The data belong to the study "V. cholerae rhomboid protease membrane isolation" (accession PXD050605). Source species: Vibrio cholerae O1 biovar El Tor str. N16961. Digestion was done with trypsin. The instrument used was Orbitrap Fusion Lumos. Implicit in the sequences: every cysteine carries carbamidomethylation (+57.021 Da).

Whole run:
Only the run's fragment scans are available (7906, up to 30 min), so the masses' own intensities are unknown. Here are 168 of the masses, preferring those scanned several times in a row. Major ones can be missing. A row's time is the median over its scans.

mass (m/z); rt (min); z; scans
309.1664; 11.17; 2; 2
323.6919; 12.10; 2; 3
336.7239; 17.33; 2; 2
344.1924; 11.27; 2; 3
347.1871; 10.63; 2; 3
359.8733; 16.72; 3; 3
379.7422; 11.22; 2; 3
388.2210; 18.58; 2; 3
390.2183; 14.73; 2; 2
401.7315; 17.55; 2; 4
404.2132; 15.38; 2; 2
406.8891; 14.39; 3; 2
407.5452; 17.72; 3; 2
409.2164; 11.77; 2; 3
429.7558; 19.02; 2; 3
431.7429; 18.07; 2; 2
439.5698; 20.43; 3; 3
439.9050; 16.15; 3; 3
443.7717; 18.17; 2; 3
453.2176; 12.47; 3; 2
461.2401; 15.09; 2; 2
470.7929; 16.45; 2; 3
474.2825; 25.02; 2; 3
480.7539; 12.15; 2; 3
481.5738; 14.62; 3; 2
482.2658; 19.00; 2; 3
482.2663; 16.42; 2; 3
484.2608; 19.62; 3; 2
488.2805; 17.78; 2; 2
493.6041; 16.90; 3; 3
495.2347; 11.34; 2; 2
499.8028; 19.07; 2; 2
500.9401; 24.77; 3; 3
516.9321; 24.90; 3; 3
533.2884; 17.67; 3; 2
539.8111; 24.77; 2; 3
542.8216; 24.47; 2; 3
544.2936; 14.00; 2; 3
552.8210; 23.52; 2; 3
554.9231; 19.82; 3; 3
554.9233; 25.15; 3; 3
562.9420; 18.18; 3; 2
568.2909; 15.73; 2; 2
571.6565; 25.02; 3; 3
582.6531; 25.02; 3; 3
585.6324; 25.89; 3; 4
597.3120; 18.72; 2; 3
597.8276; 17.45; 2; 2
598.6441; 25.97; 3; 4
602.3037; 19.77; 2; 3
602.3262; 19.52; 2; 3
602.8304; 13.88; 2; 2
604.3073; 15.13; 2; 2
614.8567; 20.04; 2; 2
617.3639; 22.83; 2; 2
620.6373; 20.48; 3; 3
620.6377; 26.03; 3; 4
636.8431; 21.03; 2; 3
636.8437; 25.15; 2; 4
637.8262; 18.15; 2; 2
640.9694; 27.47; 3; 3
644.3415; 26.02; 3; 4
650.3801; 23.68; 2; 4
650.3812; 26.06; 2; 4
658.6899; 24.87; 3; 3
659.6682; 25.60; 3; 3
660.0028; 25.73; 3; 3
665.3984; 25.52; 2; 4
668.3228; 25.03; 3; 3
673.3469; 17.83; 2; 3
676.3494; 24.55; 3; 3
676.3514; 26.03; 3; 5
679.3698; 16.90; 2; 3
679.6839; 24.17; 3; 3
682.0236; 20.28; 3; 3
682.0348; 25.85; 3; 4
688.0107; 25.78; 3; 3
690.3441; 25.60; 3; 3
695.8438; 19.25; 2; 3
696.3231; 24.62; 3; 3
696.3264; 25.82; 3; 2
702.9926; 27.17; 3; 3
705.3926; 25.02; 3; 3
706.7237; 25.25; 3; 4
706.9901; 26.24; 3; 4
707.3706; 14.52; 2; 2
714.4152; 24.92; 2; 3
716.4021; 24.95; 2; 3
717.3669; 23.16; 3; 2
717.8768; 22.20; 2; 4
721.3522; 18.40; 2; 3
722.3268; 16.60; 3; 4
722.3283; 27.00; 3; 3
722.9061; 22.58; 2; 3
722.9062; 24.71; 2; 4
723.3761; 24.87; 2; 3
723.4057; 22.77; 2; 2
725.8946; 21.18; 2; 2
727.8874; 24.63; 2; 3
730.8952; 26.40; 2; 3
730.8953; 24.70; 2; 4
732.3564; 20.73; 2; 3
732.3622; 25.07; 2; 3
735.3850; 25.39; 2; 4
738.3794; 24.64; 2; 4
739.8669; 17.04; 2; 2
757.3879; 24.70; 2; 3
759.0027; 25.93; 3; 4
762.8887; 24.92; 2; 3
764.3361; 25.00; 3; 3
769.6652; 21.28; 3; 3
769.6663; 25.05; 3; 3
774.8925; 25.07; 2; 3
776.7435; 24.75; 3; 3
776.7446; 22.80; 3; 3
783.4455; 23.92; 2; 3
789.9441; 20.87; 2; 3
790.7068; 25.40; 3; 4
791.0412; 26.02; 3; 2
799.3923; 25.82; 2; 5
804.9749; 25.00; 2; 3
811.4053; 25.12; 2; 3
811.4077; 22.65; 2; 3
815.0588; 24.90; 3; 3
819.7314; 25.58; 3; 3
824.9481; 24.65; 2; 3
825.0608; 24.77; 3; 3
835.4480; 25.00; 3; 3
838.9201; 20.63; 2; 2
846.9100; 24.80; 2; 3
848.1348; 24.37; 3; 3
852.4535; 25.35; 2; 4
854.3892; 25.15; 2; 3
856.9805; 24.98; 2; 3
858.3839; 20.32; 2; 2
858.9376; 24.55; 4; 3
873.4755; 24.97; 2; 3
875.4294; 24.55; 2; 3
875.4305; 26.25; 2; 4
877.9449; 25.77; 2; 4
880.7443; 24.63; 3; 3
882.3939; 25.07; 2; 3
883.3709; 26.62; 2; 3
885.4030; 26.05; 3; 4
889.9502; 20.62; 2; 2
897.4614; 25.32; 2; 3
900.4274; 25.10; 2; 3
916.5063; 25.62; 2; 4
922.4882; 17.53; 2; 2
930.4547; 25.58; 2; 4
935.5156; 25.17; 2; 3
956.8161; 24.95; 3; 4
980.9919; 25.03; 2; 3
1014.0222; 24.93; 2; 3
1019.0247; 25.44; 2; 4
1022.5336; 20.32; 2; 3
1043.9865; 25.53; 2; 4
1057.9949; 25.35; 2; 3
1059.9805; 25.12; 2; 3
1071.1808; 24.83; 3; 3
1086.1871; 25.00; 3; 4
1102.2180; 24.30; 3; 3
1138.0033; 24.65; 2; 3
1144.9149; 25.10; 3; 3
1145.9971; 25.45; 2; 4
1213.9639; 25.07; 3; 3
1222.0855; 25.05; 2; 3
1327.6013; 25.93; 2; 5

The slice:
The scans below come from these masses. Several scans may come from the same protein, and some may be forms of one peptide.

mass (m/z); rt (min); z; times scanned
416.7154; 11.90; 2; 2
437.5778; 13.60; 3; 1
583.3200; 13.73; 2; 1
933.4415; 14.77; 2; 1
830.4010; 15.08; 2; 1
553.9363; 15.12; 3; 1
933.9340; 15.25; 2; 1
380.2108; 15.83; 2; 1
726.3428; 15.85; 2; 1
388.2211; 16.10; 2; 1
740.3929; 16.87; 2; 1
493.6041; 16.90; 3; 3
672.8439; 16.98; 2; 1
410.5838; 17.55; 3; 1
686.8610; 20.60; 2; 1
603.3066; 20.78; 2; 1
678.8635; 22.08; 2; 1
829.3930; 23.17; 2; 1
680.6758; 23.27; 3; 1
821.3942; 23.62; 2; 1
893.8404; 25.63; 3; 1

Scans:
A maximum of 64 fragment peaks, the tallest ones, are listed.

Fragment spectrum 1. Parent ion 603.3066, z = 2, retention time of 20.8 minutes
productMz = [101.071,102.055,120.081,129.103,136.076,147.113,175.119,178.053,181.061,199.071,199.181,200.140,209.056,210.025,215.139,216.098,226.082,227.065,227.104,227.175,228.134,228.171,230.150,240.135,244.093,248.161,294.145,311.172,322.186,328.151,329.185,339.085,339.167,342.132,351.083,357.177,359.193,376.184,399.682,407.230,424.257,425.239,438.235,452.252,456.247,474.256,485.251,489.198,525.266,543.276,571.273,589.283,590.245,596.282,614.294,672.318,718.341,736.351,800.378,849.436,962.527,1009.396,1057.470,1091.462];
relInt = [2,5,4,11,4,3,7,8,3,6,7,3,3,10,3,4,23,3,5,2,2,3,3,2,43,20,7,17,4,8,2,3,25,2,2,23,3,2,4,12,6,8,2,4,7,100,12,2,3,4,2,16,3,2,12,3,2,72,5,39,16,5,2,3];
Leading candidate: ENLIFDPETK (secure)
Fragment ions: 102.055: a1, 120.081: imm(F), 129.103: y1-H2O, 147.113: y1, 199.181: int(LI-CO), 200.140: int(NL-CO), 216.098: a2, 226.082: b2-H2O, 227.065: b2-NH3, 227.104: int(PE), 227.175: int(LI), 228.134: int(NL), 230.150: y2-H2O, 244.093: b2, 248.161: y2, 328.151: int(PET), 329.185: a3, 339.167: b3-H2O, 342.132: int(DPE), 357.177: b3, 359.193: y3-H2O, 376.184: int(IFD), 452.252: b4-H2O, 456.247: y4-H2O, 474.256: y4, 489.198: int(FDPE), 571.273: y5-H2O, 589.283: y5, 718.341: y6-H2O, 736.351: y6, 849.436: y7, 962.527: y8

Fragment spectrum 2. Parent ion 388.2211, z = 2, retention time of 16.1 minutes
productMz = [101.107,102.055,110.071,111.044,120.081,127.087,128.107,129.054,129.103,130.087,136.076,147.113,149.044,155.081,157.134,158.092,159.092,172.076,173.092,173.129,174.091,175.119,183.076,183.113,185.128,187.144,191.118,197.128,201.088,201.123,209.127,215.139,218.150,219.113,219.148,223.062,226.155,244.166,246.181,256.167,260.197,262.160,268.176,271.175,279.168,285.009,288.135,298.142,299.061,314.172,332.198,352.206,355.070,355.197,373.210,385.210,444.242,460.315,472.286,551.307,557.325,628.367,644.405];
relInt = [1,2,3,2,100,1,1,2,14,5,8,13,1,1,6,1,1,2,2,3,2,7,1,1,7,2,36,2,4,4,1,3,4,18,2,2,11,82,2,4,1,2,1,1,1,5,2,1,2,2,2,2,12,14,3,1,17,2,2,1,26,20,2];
Leading candidate: FAIAEPK (secure)
Fragment ions: 101.107: imm(K), 102.055: imm(E), 120.081: imm(F), 129.103: y1-H2O, 130.087: y1-NH3, 147.113: y1, 157.134: int(AI-CO), 173.092: int(AE-CO), 183.076: int(AE-H2O), 185.128: int(AI), 191.118: a2, 201.088: int(AE), 219.113: b2, 226.155: y2-H2O, 244.166: y2, 256.167: int(AIA), 279.168: y5++, 298.142: int(AEP), 314.172: int(IAE), 332.198: b3, 355.197: y3-H2O, 373.210: y3, 385.210: int(AIAE), 444.242: y4, 557.325: y5, 628.367: y6

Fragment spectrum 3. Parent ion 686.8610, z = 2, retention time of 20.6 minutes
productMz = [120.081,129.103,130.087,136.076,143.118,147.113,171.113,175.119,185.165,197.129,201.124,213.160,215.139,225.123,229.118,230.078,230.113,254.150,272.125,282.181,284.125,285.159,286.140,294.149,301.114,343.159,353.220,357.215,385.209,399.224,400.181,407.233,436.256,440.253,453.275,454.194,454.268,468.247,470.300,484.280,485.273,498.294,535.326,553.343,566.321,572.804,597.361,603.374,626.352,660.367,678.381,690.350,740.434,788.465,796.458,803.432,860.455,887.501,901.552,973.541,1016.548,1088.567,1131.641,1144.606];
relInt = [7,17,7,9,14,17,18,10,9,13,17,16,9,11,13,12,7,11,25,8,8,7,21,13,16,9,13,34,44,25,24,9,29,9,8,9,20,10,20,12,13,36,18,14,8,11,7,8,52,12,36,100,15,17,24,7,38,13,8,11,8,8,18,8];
Leading candidate: VANDLGIPADLM(+15.99)K (secure)
Fragment ions: 129.103: y1-H2O, 130.087: y1-NH3, 143.118: a2, 147.113: y1, 171.113: b2, 282.181: int(IPA), 284.125: int(PAD), 285.159: b3, 286.140: int(DLG), 294.149: y2, 301.114: int(AND), 343.159: int(NDL), 399.224: int(DLGI), 400.181: b4, 407.233: y3, 626.352: y6-CH4SO, 690.350: y6, 796.458: y8-CH4SO, 803.432: y7, 860.455: y8, 973.541: y9, 1088.567: y10

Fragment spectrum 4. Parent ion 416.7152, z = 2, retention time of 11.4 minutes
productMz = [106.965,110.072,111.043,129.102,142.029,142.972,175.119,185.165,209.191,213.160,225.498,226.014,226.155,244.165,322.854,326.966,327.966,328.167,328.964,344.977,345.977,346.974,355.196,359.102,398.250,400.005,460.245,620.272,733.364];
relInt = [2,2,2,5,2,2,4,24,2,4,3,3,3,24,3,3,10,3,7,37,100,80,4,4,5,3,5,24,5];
Leading candidate: VICSEPK (secure)
Fragment ions: 129.102: y1-H2O, 185.165: a2, 213.160: b2, 226.155: y2-H2O, 244.165: y2, 355.196: y3-H2O, 460.245: y4, 620.272: y5, 733.364: y6

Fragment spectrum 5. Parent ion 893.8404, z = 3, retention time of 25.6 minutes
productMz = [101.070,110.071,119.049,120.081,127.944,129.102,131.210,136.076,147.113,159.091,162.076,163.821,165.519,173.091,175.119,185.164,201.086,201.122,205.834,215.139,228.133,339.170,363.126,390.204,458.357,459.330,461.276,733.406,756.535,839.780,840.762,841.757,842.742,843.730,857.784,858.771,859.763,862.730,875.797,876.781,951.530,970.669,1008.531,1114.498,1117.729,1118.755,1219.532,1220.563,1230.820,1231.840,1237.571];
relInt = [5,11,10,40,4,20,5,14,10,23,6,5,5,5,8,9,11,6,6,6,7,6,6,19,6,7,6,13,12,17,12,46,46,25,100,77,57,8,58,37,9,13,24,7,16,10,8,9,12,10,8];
Leading candidate: QNLGWWTM(+15.99)GFLVIFTIVVVALKK (probable)
Fragment ions: 101.070: a1, 120.081: imm(F), 129.102: y1-H2O, 147.113: y1, 159.091: imm(W), 339.170: b3-NH3, 459.330: y4, 756.535: y7, 970.669: y9, 1117.729: y10, 1219.532: b10-H2O, 1230.820: y11

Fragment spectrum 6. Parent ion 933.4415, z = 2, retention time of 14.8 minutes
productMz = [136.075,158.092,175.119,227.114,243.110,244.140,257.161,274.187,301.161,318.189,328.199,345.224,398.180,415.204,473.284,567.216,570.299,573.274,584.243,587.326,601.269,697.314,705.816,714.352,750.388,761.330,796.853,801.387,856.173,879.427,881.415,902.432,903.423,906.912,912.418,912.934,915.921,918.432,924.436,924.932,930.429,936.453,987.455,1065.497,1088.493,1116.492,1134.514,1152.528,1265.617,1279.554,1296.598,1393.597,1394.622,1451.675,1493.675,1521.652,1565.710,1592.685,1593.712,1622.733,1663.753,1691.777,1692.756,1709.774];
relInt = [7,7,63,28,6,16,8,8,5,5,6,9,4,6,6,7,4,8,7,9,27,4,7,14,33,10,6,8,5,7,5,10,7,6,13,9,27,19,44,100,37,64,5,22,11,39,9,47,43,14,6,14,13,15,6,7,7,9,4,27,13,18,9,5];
Leading candidate: SRGNGELSEGEYNQAVR (secure)
Fragment ions: 136.075: imm(Y), 158.092: y1-NH3, 175.119: y1, 227.114: b2-NH3, 243.110: int(NQ), 244.140: b2, 257.161: y2-NH3, 274.187: y2, 301.161: b3, 328.199: y3-NH3, 345.224: y3, 398.180: b4-NH3, 415.204: b4, 473.284: y4, 570.299: y5-NH3, 573.274: a6, 584.243: b6-NH3, 587.326: y5, 601.269: b6, 714.352: b7, 750.388: y6, 761.330: b14++, 796.853: b15++, 801.387: b8, 879.427: y7, 881.415: y16-NH3++, 902.432: a9, 912.418: b9-H2O, 918.432: y8-H2O, 924.436: prec-H2O++, 924.932: prec-NH3++, 930.429: b9, 936.453: y8, 987.455: b10, 1065.497: y9, 1088.493: a11, 1116.492: b11, 1134.514: y10-H2O, 1152.528: y10, 1265.617: y11, 1279.554: b12, 1393.597: b13, 1451.675: y13, 1521.652: b14, 1565.710: y14, 1592.685: b15, 1622.733: y15, 1691.777: b16

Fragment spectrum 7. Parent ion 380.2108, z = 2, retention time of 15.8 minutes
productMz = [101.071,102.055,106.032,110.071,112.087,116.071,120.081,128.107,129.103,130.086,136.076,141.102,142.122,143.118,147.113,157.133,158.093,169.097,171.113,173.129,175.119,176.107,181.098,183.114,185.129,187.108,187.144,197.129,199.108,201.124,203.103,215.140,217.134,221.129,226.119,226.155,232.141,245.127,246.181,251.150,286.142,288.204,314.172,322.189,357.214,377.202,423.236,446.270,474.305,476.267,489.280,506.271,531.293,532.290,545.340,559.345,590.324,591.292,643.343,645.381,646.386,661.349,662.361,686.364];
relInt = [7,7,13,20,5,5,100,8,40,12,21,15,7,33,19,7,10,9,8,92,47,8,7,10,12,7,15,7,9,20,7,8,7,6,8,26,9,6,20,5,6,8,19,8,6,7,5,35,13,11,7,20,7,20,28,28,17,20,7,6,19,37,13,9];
Leading candidate: none found

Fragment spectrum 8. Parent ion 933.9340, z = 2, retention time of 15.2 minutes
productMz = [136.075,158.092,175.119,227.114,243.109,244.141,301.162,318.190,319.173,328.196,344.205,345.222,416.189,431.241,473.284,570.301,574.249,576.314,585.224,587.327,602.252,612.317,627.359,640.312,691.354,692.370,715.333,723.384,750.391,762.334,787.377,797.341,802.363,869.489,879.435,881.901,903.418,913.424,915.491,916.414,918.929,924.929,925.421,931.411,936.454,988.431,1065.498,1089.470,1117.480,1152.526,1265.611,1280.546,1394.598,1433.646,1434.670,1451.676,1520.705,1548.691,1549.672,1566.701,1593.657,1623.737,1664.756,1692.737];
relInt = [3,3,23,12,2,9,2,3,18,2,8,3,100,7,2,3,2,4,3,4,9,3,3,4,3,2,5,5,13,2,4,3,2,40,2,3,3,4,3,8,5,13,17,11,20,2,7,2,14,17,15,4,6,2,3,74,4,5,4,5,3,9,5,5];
Relative to scan 6, this peptide measures about 0.98 Da heavier. The peaks in common include that scan's y5, y6, y7, y8, y9, y10, y11 and y13. Shifted by that mass: that scan's b4 to 416.189, b6 to 602.252, b7 to 715.333, b8 to 802.363, b9 to 931.411.
Leading candidate: SRGN(+0.98)GELSEGEYNQAVR (secure)
Fragment ions: 136.075: imm(Y), 158.092: y1-NH3, 175.119: y1, 227.114: b2-NH3, 243.109: int(NQ), 244.141: b2, 301.162: b3, 328.196: y3-NH3, 345.222: y3, 416.189: b4, 473.284: y4, 570.301: y5-NH3, 585.224: b6-NH3, 587.327: y5, 602.252: b6, 715.333: b7, 750.391: y6, 797.341: b15++, 802.363: b8, 879.435: y7, 881.901: y16-NH3++, 903.418: a9, 924.929: prec-H2O++, 925.421: prec-NH3++, 931.411: b9, 936.454: y8, 988.431: b10, 1065.498: y9, 1117.480: b11, 1152.526: y10, 1265.611: y11, 1280.546: b12, 1394.598: b13, 1451.676: y13, 1548.691: y14-H2O, 1549.672: y14-NH3, 1566.701: y14, 1623.737: y15, 1664.756: a16, 1692.737: b16

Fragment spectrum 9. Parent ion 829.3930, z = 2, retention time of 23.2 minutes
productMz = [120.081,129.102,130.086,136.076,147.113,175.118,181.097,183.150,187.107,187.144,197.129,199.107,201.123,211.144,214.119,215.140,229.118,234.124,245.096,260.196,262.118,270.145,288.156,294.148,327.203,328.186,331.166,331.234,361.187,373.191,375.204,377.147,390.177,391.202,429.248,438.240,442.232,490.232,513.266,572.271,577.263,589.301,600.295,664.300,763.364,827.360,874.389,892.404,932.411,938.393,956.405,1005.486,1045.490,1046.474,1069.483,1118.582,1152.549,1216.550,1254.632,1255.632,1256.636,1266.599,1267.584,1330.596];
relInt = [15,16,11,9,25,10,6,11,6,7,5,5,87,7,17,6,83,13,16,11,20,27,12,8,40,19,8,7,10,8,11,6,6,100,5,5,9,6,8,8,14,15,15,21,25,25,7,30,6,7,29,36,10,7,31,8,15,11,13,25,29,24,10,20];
Leading candidate: DLVNFLEYSGEPM(+15.99)K (secure)
Fragment ions: 120.081: imm(F), 129.102: y1-H2O, 130.086: y1-NH3, 136.076: imm(Y), 147.113: y1, 201.123: a2, 214.119: int(VN), 229.118: b2, 234.124: int(NF-CO), 245.096: int(PM(+15.99)), 262.118: int(NF), 294.148: y2, 327.203: y3-CH4SO, 328.186: b3, 361.187: int(VNF), 373.191: y3-H2O, 375.204: int(NFL), 391.202: y3, 442.232: b4, 513.266: y5-CH4SO, 572.271: b5-NH3, 577.263: y5, 589.301: b5, 600.295: y6-CH4SO, 664.300: y6, 763.364: y13-NH3++, 827.360: y7, 892.404: y8-CH4SO, 938.393: y8-H2O, 956.405: y8, 1005.486: y9-CH4SO, 1069.483: y9, 1216.550: y10, 1266.599: y11-CH4SO, 1267.584: b11, 1330.596: y11

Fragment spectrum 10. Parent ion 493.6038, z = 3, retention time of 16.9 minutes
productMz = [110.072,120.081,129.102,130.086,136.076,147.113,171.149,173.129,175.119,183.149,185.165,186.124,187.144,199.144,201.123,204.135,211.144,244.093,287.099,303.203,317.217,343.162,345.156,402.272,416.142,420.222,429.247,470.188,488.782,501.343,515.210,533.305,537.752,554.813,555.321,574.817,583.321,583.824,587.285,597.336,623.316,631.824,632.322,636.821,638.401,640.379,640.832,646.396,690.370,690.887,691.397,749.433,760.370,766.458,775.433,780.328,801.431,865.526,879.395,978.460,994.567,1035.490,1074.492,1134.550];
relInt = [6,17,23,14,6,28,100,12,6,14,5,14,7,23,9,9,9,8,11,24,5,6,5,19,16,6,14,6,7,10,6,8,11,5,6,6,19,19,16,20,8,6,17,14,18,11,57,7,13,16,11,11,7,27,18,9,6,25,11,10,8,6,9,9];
Leading candidate: VVDGNEVQHVVGVK (secure)
Fragment ions: 110.072: imm(H), 129.102: y1-H2O, 130.086: y1-NH3, 147.113: y1, 171.149: a2, 199.144: b2, 244.093: int(NE), 287.099: int(DGN), 303.203: y3, 343.162: int(NEV), 402.272: y4, 416.142: int(DGNE), 488.782: y9-H2O++, 501.343: y5, 554.813: y10++, 583.321: y11++, 583.824: y11++ isotope, 631.824: y12-H2O++, 632.322: y12-NH3++, 638.401: y6, 640.832: y12++, 690.370: y13++, 749.433: y7-NH3, 766.458: y7, 865.526: y8, 978.460: b9, 994.567: y9

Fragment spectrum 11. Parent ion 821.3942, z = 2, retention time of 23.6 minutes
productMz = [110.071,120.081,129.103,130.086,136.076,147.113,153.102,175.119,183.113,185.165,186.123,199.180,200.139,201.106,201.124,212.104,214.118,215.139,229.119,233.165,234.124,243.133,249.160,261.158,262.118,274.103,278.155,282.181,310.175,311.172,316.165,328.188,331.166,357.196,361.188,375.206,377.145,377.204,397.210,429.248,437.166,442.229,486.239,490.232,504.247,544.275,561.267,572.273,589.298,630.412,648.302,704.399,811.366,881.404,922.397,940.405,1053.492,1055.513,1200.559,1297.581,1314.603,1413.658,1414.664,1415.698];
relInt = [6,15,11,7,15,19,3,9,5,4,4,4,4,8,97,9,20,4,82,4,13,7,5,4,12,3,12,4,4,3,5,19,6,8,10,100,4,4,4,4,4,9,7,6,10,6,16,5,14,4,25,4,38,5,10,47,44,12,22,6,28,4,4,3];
Compared with scan 9, the neutral mass is about 16.00 Da lighter. Recurring here: that scan's b2, b3, b4, b5 and y1. Moved by the same mass: that scan's y2 to 278.155, y3 to 375.206, y5 to 561.267, y6 to 648.302, y7 to 811.366.
Leading candidate: DLVNFLEYSGEPMK (secure)
Fragment ions: 120.081: imm(F), 129.103: y1-H2O, 130.086: y1-NH3, 136.076: imm(Y), 147.113: y1, 186.123: int(VN-CO), 201.124: a2, 214.118: int(VN), 215.139: int(LE-CO), 229.119: b2, 233.165: int(FL-CO), 234.124: int(NF-CO), 243.133: int(LE), 261.158: int(FL), 262.118: int(NF), 274.103: int(SGE), 278.155: y2, 310.175: b3-H2O, 328.188: b3, 357.196: y3-H2O, 361.188: int(VNF), 375.206: y3, 437.166: int(EYSG), 442.229: b4, 486.239: y4-H2O, 504.247: y4, 561.267: y5, 572.273: b5-NH3, 589.298: b5, 648.302: y6, 811.366: y7, 922.397: y8-H2O, 940.405: y8, 1053.492: y9, 1200.559: y10, 1297.581: y11-NH3, 1314.603: y11, 1413.658: y12, 1414.664: y12 isotope

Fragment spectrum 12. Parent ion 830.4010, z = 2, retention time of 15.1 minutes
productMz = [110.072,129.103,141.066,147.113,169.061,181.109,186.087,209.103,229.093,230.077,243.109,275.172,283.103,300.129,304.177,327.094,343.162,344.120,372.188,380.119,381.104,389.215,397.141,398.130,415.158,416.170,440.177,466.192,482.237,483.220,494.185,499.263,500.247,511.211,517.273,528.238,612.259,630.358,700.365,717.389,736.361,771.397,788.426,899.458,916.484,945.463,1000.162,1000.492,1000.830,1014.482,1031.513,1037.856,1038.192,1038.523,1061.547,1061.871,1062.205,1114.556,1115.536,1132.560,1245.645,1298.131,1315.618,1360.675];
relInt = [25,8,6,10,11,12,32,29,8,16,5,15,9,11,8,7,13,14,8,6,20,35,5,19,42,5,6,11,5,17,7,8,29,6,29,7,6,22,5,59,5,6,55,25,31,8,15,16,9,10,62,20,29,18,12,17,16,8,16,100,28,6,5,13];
Leading candidate: ANNDLTDQASLQNGAK (secure)
Fragment ions: 129.103: y1-H2O, 147.113: y1, 169.061: b2-NH3, 186.087: b2, 229.093: int(NN), 230.077: int(ND), 243.109: int(QN), 275.172: y3, 283.103: b3-NH3, 300.129: b3, 343.162: int(NDL), 344.120: int(NND), 372.188: y4-NH3, 389.215: y4, 398.130: b4-NH3, 415.158: b4, 500.247: y5-NH3, 511.211: b5-NH3, 517.273: y5, 528.238: b5, 612.259: b6-NH3, 630.358: y6, 700.365: y7-NH3, 717.389: y7, 771.397: y8-NH3, 788.426: y8, 899.458: y9-NH3, 916.484: y9, 1014.482: y10-NH3, 1031.513: y10, 1114.556: y11-H2O, 1115.536: y11-NH3, 1132.560: y11, 1245.645: y12, 1360.675: y13

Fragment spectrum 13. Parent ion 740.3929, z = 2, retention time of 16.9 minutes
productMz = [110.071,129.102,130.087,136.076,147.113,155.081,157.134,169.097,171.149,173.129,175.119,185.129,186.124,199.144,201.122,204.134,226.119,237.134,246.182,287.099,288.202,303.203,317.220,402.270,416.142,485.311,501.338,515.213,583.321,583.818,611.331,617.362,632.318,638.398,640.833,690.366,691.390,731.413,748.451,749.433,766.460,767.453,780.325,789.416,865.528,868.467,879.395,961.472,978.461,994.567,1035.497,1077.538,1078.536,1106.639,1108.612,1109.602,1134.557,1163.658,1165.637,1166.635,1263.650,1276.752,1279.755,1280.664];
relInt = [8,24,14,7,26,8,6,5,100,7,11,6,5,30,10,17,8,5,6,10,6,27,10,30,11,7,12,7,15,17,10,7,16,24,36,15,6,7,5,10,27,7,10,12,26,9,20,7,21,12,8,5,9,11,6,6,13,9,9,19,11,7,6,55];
Leading candidate: VVDGNEVQHVVGVK isolated at M+1 (probable)
Fragment ions: 110.071: imm(H), 129.102: y1-H2O, 130.087: y1-NH3, 147.113: y1, 171.149: a2, 199.144: b2, 237.134: int(HV), 246.182: y2, 287.099: int(DGN), 303.203: y3, 402.270: y4, 416.142: int(DGNE), 501.338: y5, 583.321: y11++, 583.818: y11++ isotope, 632.318: y12-NH3++, 638.398: y6, 640.833: y12++, 690.366: y13++, 749.433: y7-NH3, 766.460: y7, 865.528: y8, 978.461: b9, 994.567: y9, 1077.538: b10, 1078.536: b10 isotope, 1108.612: y10, 1165.637: y11, 1166.635: y11 isotope, 1263.650: y12-NH3, 1280.664: y12

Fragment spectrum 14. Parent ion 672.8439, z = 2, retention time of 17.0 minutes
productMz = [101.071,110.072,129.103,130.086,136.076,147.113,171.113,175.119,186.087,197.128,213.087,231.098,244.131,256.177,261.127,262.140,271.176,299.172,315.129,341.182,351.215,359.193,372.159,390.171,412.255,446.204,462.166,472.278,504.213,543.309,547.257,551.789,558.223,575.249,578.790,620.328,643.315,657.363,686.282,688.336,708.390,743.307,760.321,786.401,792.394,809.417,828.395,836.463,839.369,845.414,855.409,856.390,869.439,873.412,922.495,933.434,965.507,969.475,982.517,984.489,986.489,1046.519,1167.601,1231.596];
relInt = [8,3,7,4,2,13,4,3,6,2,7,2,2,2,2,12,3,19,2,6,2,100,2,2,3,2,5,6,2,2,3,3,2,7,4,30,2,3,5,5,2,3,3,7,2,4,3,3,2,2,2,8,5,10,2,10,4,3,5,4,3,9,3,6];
Leading candidate: IGQLM(+15.99)ENAIPDK (secure)
Fragment ions: 101.071: imm(Q), 129.103: y1-H2O, 130.086: y1-NH3, 147.113: y1, 171.113: b2, 186.087: int(GQ), 213.087: int(PD), 244.131: y2-H2O, 261.127: int(LM(+15.99)), 262.140: y2, 271.176: a3, 299.172: b3, 315.129: int(ENA), 341.182: y3-H2O, 359.193: y3, 372.159: int(LM(+15.99)E-H2O), 390.171: int(LM(+15.99)E), 412.255: b4, 446.204: int(GQLM(+15.99)), 462.166: int(M(+15.99)ENA), 472.278: y4, 504.213: int(LM(+15.99)EN), 543.309: y5, 578.790: y10-H2O++, 657.363: y6, 688.336: b6, 786.401: y7, 809.417: b8-CH4SO, 845.414: a8, 855.409: b8-H2O, 856.390: b8-NH3, 869.439: y8-CH4SO, 873.412: b8, 922.495: b9-CH4SO, 933.434: y8, 969.475: b9-NH3, 982.517: y9-CH4SO, 986.489: b9, 1046.519: y9, 1167.601: y11-CH4SO, 1231.596: y11

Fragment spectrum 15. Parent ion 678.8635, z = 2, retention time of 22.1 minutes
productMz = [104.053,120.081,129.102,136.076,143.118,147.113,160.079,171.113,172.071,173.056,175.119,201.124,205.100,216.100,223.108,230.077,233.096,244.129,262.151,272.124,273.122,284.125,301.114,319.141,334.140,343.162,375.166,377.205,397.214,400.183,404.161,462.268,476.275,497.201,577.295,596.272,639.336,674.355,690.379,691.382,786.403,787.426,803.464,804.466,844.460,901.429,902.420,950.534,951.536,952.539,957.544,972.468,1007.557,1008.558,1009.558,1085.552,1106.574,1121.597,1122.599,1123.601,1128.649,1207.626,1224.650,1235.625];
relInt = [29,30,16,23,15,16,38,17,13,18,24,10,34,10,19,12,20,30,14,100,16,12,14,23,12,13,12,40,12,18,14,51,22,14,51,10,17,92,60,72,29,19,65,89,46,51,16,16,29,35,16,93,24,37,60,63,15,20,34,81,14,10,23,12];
Compared with scan 3, this peptide measures about 15.99 Da lighter. The peaks in common include scan 3's b2, b4 and y1. Shifted by that mass: that scan's y6 to 674.355, y8 to 844.460, y9 to 957.544.
Leading candidate: VANDLGIPADLMK (secure)
Fragment ions: 104.053: imm(M), 129.102: y1-H2O, 143.118: a2, 147.113: y1, 171.113: b2, 400.183: b4, 674.355: y6, 844.460: y8, 957.544: y9
Probably mixed in: MTNGFLIDSISR, charge 2, m/z 677.35; its peaks: 175.119: y1, 233.096: b2, 262.151: y2, 404.161: b4, 462.268: y4, 577.295: y5, 690.379: y6, 803.464: y7, 950.534: y8, 1007.557: y9, 1121.597: y10

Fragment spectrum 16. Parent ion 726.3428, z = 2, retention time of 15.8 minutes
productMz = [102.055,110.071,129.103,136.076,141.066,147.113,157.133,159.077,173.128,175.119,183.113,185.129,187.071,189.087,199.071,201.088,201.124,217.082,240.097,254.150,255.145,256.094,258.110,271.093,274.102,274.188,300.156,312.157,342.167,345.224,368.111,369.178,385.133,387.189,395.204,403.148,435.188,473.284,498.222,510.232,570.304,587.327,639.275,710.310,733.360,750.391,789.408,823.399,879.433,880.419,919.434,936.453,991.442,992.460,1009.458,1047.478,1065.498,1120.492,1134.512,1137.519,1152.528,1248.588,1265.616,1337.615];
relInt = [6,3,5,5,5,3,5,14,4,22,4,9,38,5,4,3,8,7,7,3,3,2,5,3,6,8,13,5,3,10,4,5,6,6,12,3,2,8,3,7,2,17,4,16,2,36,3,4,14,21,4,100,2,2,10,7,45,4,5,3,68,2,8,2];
Relative to scan 6, this peptide measures about 414.20 Da lighter. Recurring here: scan 6's y4, y5, y6, y7, y8, y9, y10 and y11. Shifted by that mass: scan 6's b6 to 187.071 (b2 here), b7 to 300.156 (b3 here), b8 to 387.189 (b4 here).
Leading candidate: GELSEGEYNQAVR (secure)
Fragment ions: 102.055: imm(E), 136.076: imm(Y), 159.077: a2, 173.128: int(LS-CO), 175.119: y1, 183.113: int(LS-H2O), 187.071: b2, 189.087: int(SE-CO), 199.071: int(SE-H2O), 201.124: int(LS), 217.082: int(SE), 256.094: int(SEG-H2O), 274.102: int(SEG), 274.188: y2, 300.156: b3, 345.224: y3, 369.178: b4-H2O, 387.189: b4, 403.148: int(SEGE), 473.284: y4, 498.222: b5-H2O, 570.304: y5-NH3, 587.327: y5, 733.360: y6-NH3, 750.391: y6, 879.433: y7, 919.434: y8-NH3, 936.453: y8, 1047.478: y9-H2O, 1065.498: y9, 1134.512: y10-H2O, 1152.528: y10, 1248.588: y11-NH3, 1265.616: y11

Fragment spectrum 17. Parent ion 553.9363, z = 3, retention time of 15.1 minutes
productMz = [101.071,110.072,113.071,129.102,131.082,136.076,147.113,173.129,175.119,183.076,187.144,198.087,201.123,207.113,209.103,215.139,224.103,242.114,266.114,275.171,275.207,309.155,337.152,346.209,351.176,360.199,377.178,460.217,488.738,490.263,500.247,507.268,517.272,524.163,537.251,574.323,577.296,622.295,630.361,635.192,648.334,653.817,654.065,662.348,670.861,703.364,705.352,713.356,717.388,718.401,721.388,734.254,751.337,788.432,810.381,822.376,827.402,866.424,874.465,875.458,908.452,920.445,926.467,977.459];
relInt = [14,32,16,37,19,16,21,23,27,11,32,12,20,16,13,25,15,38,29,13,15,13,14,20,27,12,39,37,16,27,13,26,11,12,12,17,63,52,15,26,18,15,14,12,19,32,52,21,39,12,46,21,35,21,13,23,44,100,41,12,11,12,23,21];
Same neutral mass as scan 12, at another charge and at about the same time. The peaks in common include scan 12's y1, y3, y5, y6, y7 and y8.
Leading candidate: ANNDLTDQASLQNGAK (probable)
Fragment ions: 101.071: imm(Q), 129.102: y1-H2O, 147.113: y1, 201.123: y2-NH3, 275.171: y3, 500.247: y5-NH3, 517.272: y5, 630.361: y6, 717.388: y7, 788.432: y8
Probably mixed in: EGPAEDFANR, charge 2, m/z 553.25; its peaks: 175.119: y1, 360.199: y3, 507.268: y4, 622.295: y5, 751.337: y6, 822.376: y7

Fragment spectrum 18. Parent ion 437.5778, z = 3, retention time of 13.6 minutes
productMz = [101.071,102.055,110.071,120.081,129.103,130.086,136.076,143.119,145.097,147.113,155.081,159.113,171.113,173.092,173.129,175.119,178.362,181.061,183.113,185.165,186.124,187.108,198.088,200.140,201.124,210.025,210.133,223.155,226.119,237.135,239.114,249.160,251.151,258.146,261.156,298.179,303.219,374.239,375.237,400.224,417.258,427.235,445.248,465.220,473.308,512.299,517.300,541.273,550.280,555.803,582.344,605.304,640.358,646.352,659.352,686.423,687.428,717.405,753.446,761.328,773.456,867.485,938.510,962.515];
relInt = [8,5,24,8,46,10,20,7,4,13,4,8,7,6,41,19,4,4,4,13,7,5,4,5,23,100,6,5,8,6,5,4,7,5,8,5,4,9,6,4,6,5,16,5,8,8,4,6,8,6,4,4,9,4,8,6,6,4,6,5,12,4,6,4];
Leading candidate: TVATANIQHVTR (secure)
Fragment ions: 101.071: imm(Q), 110.071: imm(H), 173.129: a2, 175.119: y1, 183.113: b2-H2O, 201.124: b2, 375.237: y3, 427.235: int(ANIQ), 512.299: y4, 555.803: y10++, 640.358: y5, 753.446: y6, 867.485: y7, 938.510: y8

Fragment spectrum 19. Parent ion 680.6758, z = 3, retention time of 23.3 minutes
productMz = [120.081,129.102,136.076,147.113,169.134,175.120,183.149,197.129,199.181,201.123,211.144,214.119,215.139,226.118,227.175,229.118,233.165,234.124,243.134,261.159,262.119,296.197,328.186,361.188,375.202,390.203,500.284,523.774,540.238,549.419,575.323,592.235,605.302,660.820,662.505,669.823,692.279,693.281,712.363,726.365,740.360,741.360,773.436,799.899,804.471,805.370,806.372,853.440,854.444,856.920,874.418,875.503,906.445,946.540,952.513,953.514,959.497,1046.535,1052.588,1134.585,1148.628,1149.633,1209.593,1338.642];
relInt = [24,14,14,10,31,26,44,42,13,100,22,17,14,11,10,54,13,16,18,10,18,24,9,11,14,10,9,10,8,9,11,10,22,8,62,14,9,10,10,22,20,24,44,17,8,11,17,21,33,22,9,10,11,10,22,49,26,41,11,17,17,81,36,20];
Relative to scan 11, the neutral mass is about 398.23 Da heavier. Recurring here: that scan's b2 and b3. Shifted by that mass: scan 11's y3 to 773.436 (y6 here), y5 to 959.497 (y8 here), y6 to 1046.535 (y9 here), y7 to 1209.593 (y10 here), y8 to 1338.642 (y11 here).
Leading candidate: DLVNFLEYSGEPMKLER (secure)
Fragment ions: 120.081: imm(F), 136.076: imm(Y), 175.120: y1, 201.123: a2, 229.118: b2, 328.186: b3, 361.188: int(VNF), 375.202: int(NFL), 390.203: int(FLE), 523.774: y9++, 605.302: y10++, 660.820: y11-H2O++, 669.823: y11++, 726.365: y12++, 773.436: y6, 799.899: y13++, 856.920: y14++, 906.445: y15++, 959.497: y8, 1046.535: y9, 1209.593: y10, 1338.642: y11

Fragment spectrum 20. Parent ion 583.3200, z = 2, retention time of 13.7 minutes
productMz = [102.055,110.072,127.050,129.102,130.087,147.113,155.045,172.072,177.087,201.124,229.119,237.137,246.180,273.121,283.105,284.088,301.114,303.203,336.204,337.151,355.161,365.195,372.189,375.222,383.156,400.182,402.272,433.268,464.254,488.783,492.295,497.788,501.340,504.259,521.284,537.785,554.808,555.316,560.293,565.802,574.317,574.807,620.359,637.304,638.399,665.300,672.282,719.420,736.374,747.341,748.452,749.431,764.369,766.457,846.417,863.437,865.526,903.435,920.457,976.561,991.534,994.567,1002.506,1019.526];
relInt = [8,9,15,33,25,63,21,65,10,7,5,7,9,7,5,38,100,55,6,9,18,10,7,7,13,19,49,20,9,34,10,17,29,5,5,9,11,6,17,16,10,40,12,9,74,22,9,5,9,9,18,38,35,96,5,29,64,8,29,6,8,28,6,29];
Relative to scan 10, this peptide measures about 313.16 Da lighter. The peaks in common include scan 10's y3, y4, y5, y6, y7, y8, y9 and y10++. Moved by the same mass: that scan's b9 to 665.300 (b6 here).
Leading candidate: GNEVQHVVGVK (secure)
Fragment ions: 102.055: imm(E), 110.072: imm(H), 129.102: y1-H2O, 130.087: y1-NH3, 147.113: y1, 155.045: b2-NH3, 172.072: b2, 201.124: int(EV-CO), 229.119: int(EV), 237.137: int(HV), 246.180: y2, 273.121: a3, 283.105: b3-H2O, 284.088: b3-NH3, 301.114: b3, 303.203: y3, 336.204: int(HVV), 365.195: int(VQH), 372.189: a4, 375.222: y7-NH3++, 383.156: b4-NH3, 400.182: b4, 402.272: y4, 433.268: y8++, 488.783: y9-H2O++, 497.788: y9++, 501.340: y5, 554.808: y10++, 574.317: prec-H2O++, 574.807: prec-NH3++, 637.304: a6, 638.399: y6, 665.300: b6, 736.374: a7, 747.341: b7-NH3, 749.431: y7-NH3, 764.369: b7, 766.457: y7, 846.417: b8-NH3, 863.437: b8, 865.526: y8, 903.435: b9-NH3, 920.457: b9, 976.561: y9-H2O, 991.534: a10, 994.567: y9, 1002.506: b10-NH3, 1019.526: b10

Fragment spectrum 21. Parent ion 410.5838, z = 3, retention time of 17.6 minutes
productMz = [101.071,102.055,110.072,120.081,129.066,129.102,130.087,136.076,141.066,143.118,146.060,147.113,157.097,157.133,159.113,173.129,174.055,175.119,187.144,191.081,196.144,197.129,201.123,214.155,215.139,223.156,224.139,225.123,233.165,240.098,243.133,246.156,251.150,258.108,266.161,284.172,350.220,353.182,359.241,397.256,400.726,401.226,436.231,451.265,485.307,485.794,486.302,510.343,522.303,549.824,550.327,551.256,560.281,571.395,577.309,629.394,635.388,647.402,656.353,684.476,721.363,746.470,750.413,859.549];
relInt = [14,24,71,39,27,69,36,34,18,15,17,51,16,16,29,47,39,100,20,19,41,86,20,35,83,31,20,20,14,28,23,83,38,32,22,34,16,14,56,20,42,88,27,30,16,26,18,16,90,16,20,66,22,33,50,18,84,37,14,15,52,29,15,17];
Leading candidate: LEQIVHILHK (secure)
Fragment ions: 101.071: imm(Q), 102.055: imm(E), 110.072: imm(H), 129.102: y1-H2O, 130.087: y1-NH3, 147.113: y1, 215.139: a2, 225.123: b2-H2O, 243.133: b2, 266.161: y2-H2O, 284.172: y2, 350.220: int(IVH), 353.182: b3-H2O, 397.256: y3, 485.794: y8-NH3++, 510.343: y4, 549.824: y9-H2O++, 550.327: y9-NH3++, 647.402: y5, 746.470: y6, 859.549: y7

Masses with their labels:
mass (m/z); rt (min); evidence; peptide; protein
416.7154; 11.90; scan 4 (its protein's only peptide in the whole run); VICSEPK; rpmJ (rests on one peptide)
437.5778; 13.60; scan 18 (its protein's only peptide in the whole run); TVATANIQHVTR; Integrase, phage family (Q9KR84) (rests on one peptide)
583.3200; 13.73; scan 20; GNEVQHVVGVK; Ubiquinol--cytochrome c reductase, cytochrome c1 (Q9KUE6)
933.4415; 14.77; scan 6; SRGNGELSEGEYNQAVR; Ubiquinol--cytochrome c reductase, cytochrome c1 (Q9KUE6)
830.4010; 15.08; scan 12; ANNDLTDQASLQNGAK; Ubiquinol--cytochrome c reductase, cytochrome c1 (Q9KUE6)
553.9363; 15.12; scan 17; ANNDLTDQASLQNGAK; Ubiquinol--cytochrome c reductase, cytochrome c1 (Q9KUE6)
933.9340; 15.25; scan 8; SRGN(+0.98)GELSEGEYNQAVR; Ubiquinol--cytochrome c reductase, cytochrome c1 (Q9KUE6)
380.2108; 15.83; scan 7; unlabelled; -
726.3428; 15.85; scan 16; GELSEGEYNQAVR; Ubiquinol--cytochrome c reductase, cytochrome c1 (Q9KUE6)
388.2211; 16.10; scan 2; FAIAEPK; pdxA
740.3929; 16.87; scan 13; VVDGNEVQHVVGVK isolated at M+1; Ubiquinol--cytochrome c reductase, cytochrome c1 (Q9KUE6)
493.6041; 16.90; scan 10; VVDGNEVQHVVGVK; Ubiquinol--cytochrome c reductase, cytochrome c1 (Q9KUE6)
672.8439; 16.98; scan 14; IGQLM(+15.99)ENAIPDK; Ubiquinol--cytochrome c reductase, cytochrome c1 (Q9KUE6)
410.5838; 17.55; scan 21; LEQIVHILHK; pdxA
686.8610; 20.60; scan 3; VANDLGIPADLM(+15.99)K; Ubiquinol--cytochrome c reductase, cytochrome c1 (Q9KUE6)
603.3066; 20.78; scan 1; ENLIFDPETK; Ubiquinol--cytochrome c reductase, cytochrome c1 (Q9KUE6)
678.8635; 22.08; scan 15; VANDLGIPADLMK; Ubiquinol--cytochrome c reductase, cytochrome c1 (Q9KUE6)
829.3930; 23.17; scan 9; DLVNFLEYSGEPM(+15.99)K; Ubiquinol--cytochrome c reductase, cytochrome c1 (Q9KUE6)
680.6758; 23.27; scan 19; DLVNFLEYSGEPMKLER; Ubiquinol--cytochrome c reductase, cytochrome c1 (Q9KUE6)
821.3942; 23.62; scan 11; DLVNFLEYSGEPMK; Ubiquinol--cytochrome c reductase, cytochrome c1 (Q9KUE6)
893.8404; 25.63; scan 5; QNLGWWTM(+15.99)GFLVIFTIVVVALKK; Ubiquinol--cytochrome c reductase, cytochrome c1 (Q9KUE6)

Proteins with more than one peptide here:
- Scans 1, 3, 5, 6, 8, 9, 10, 11, 12, 13, 14, 15, 16, 17, 19 and 20: 11 peptides of Ubiquinol--cytochrome c reductase, cytochrome c1 (VC_0575, Q9KUE6). These scans cover residues 28-43, 63-97 and 168-238 of its 245 residues.
- Scans 2 and 21: 2 peptides of 4-hydroxythreonine-4-phosphate dehydrogenase (pdxA, Q9KUS1). These scans cover residues 180-189 and 195-201 of its 330 residues.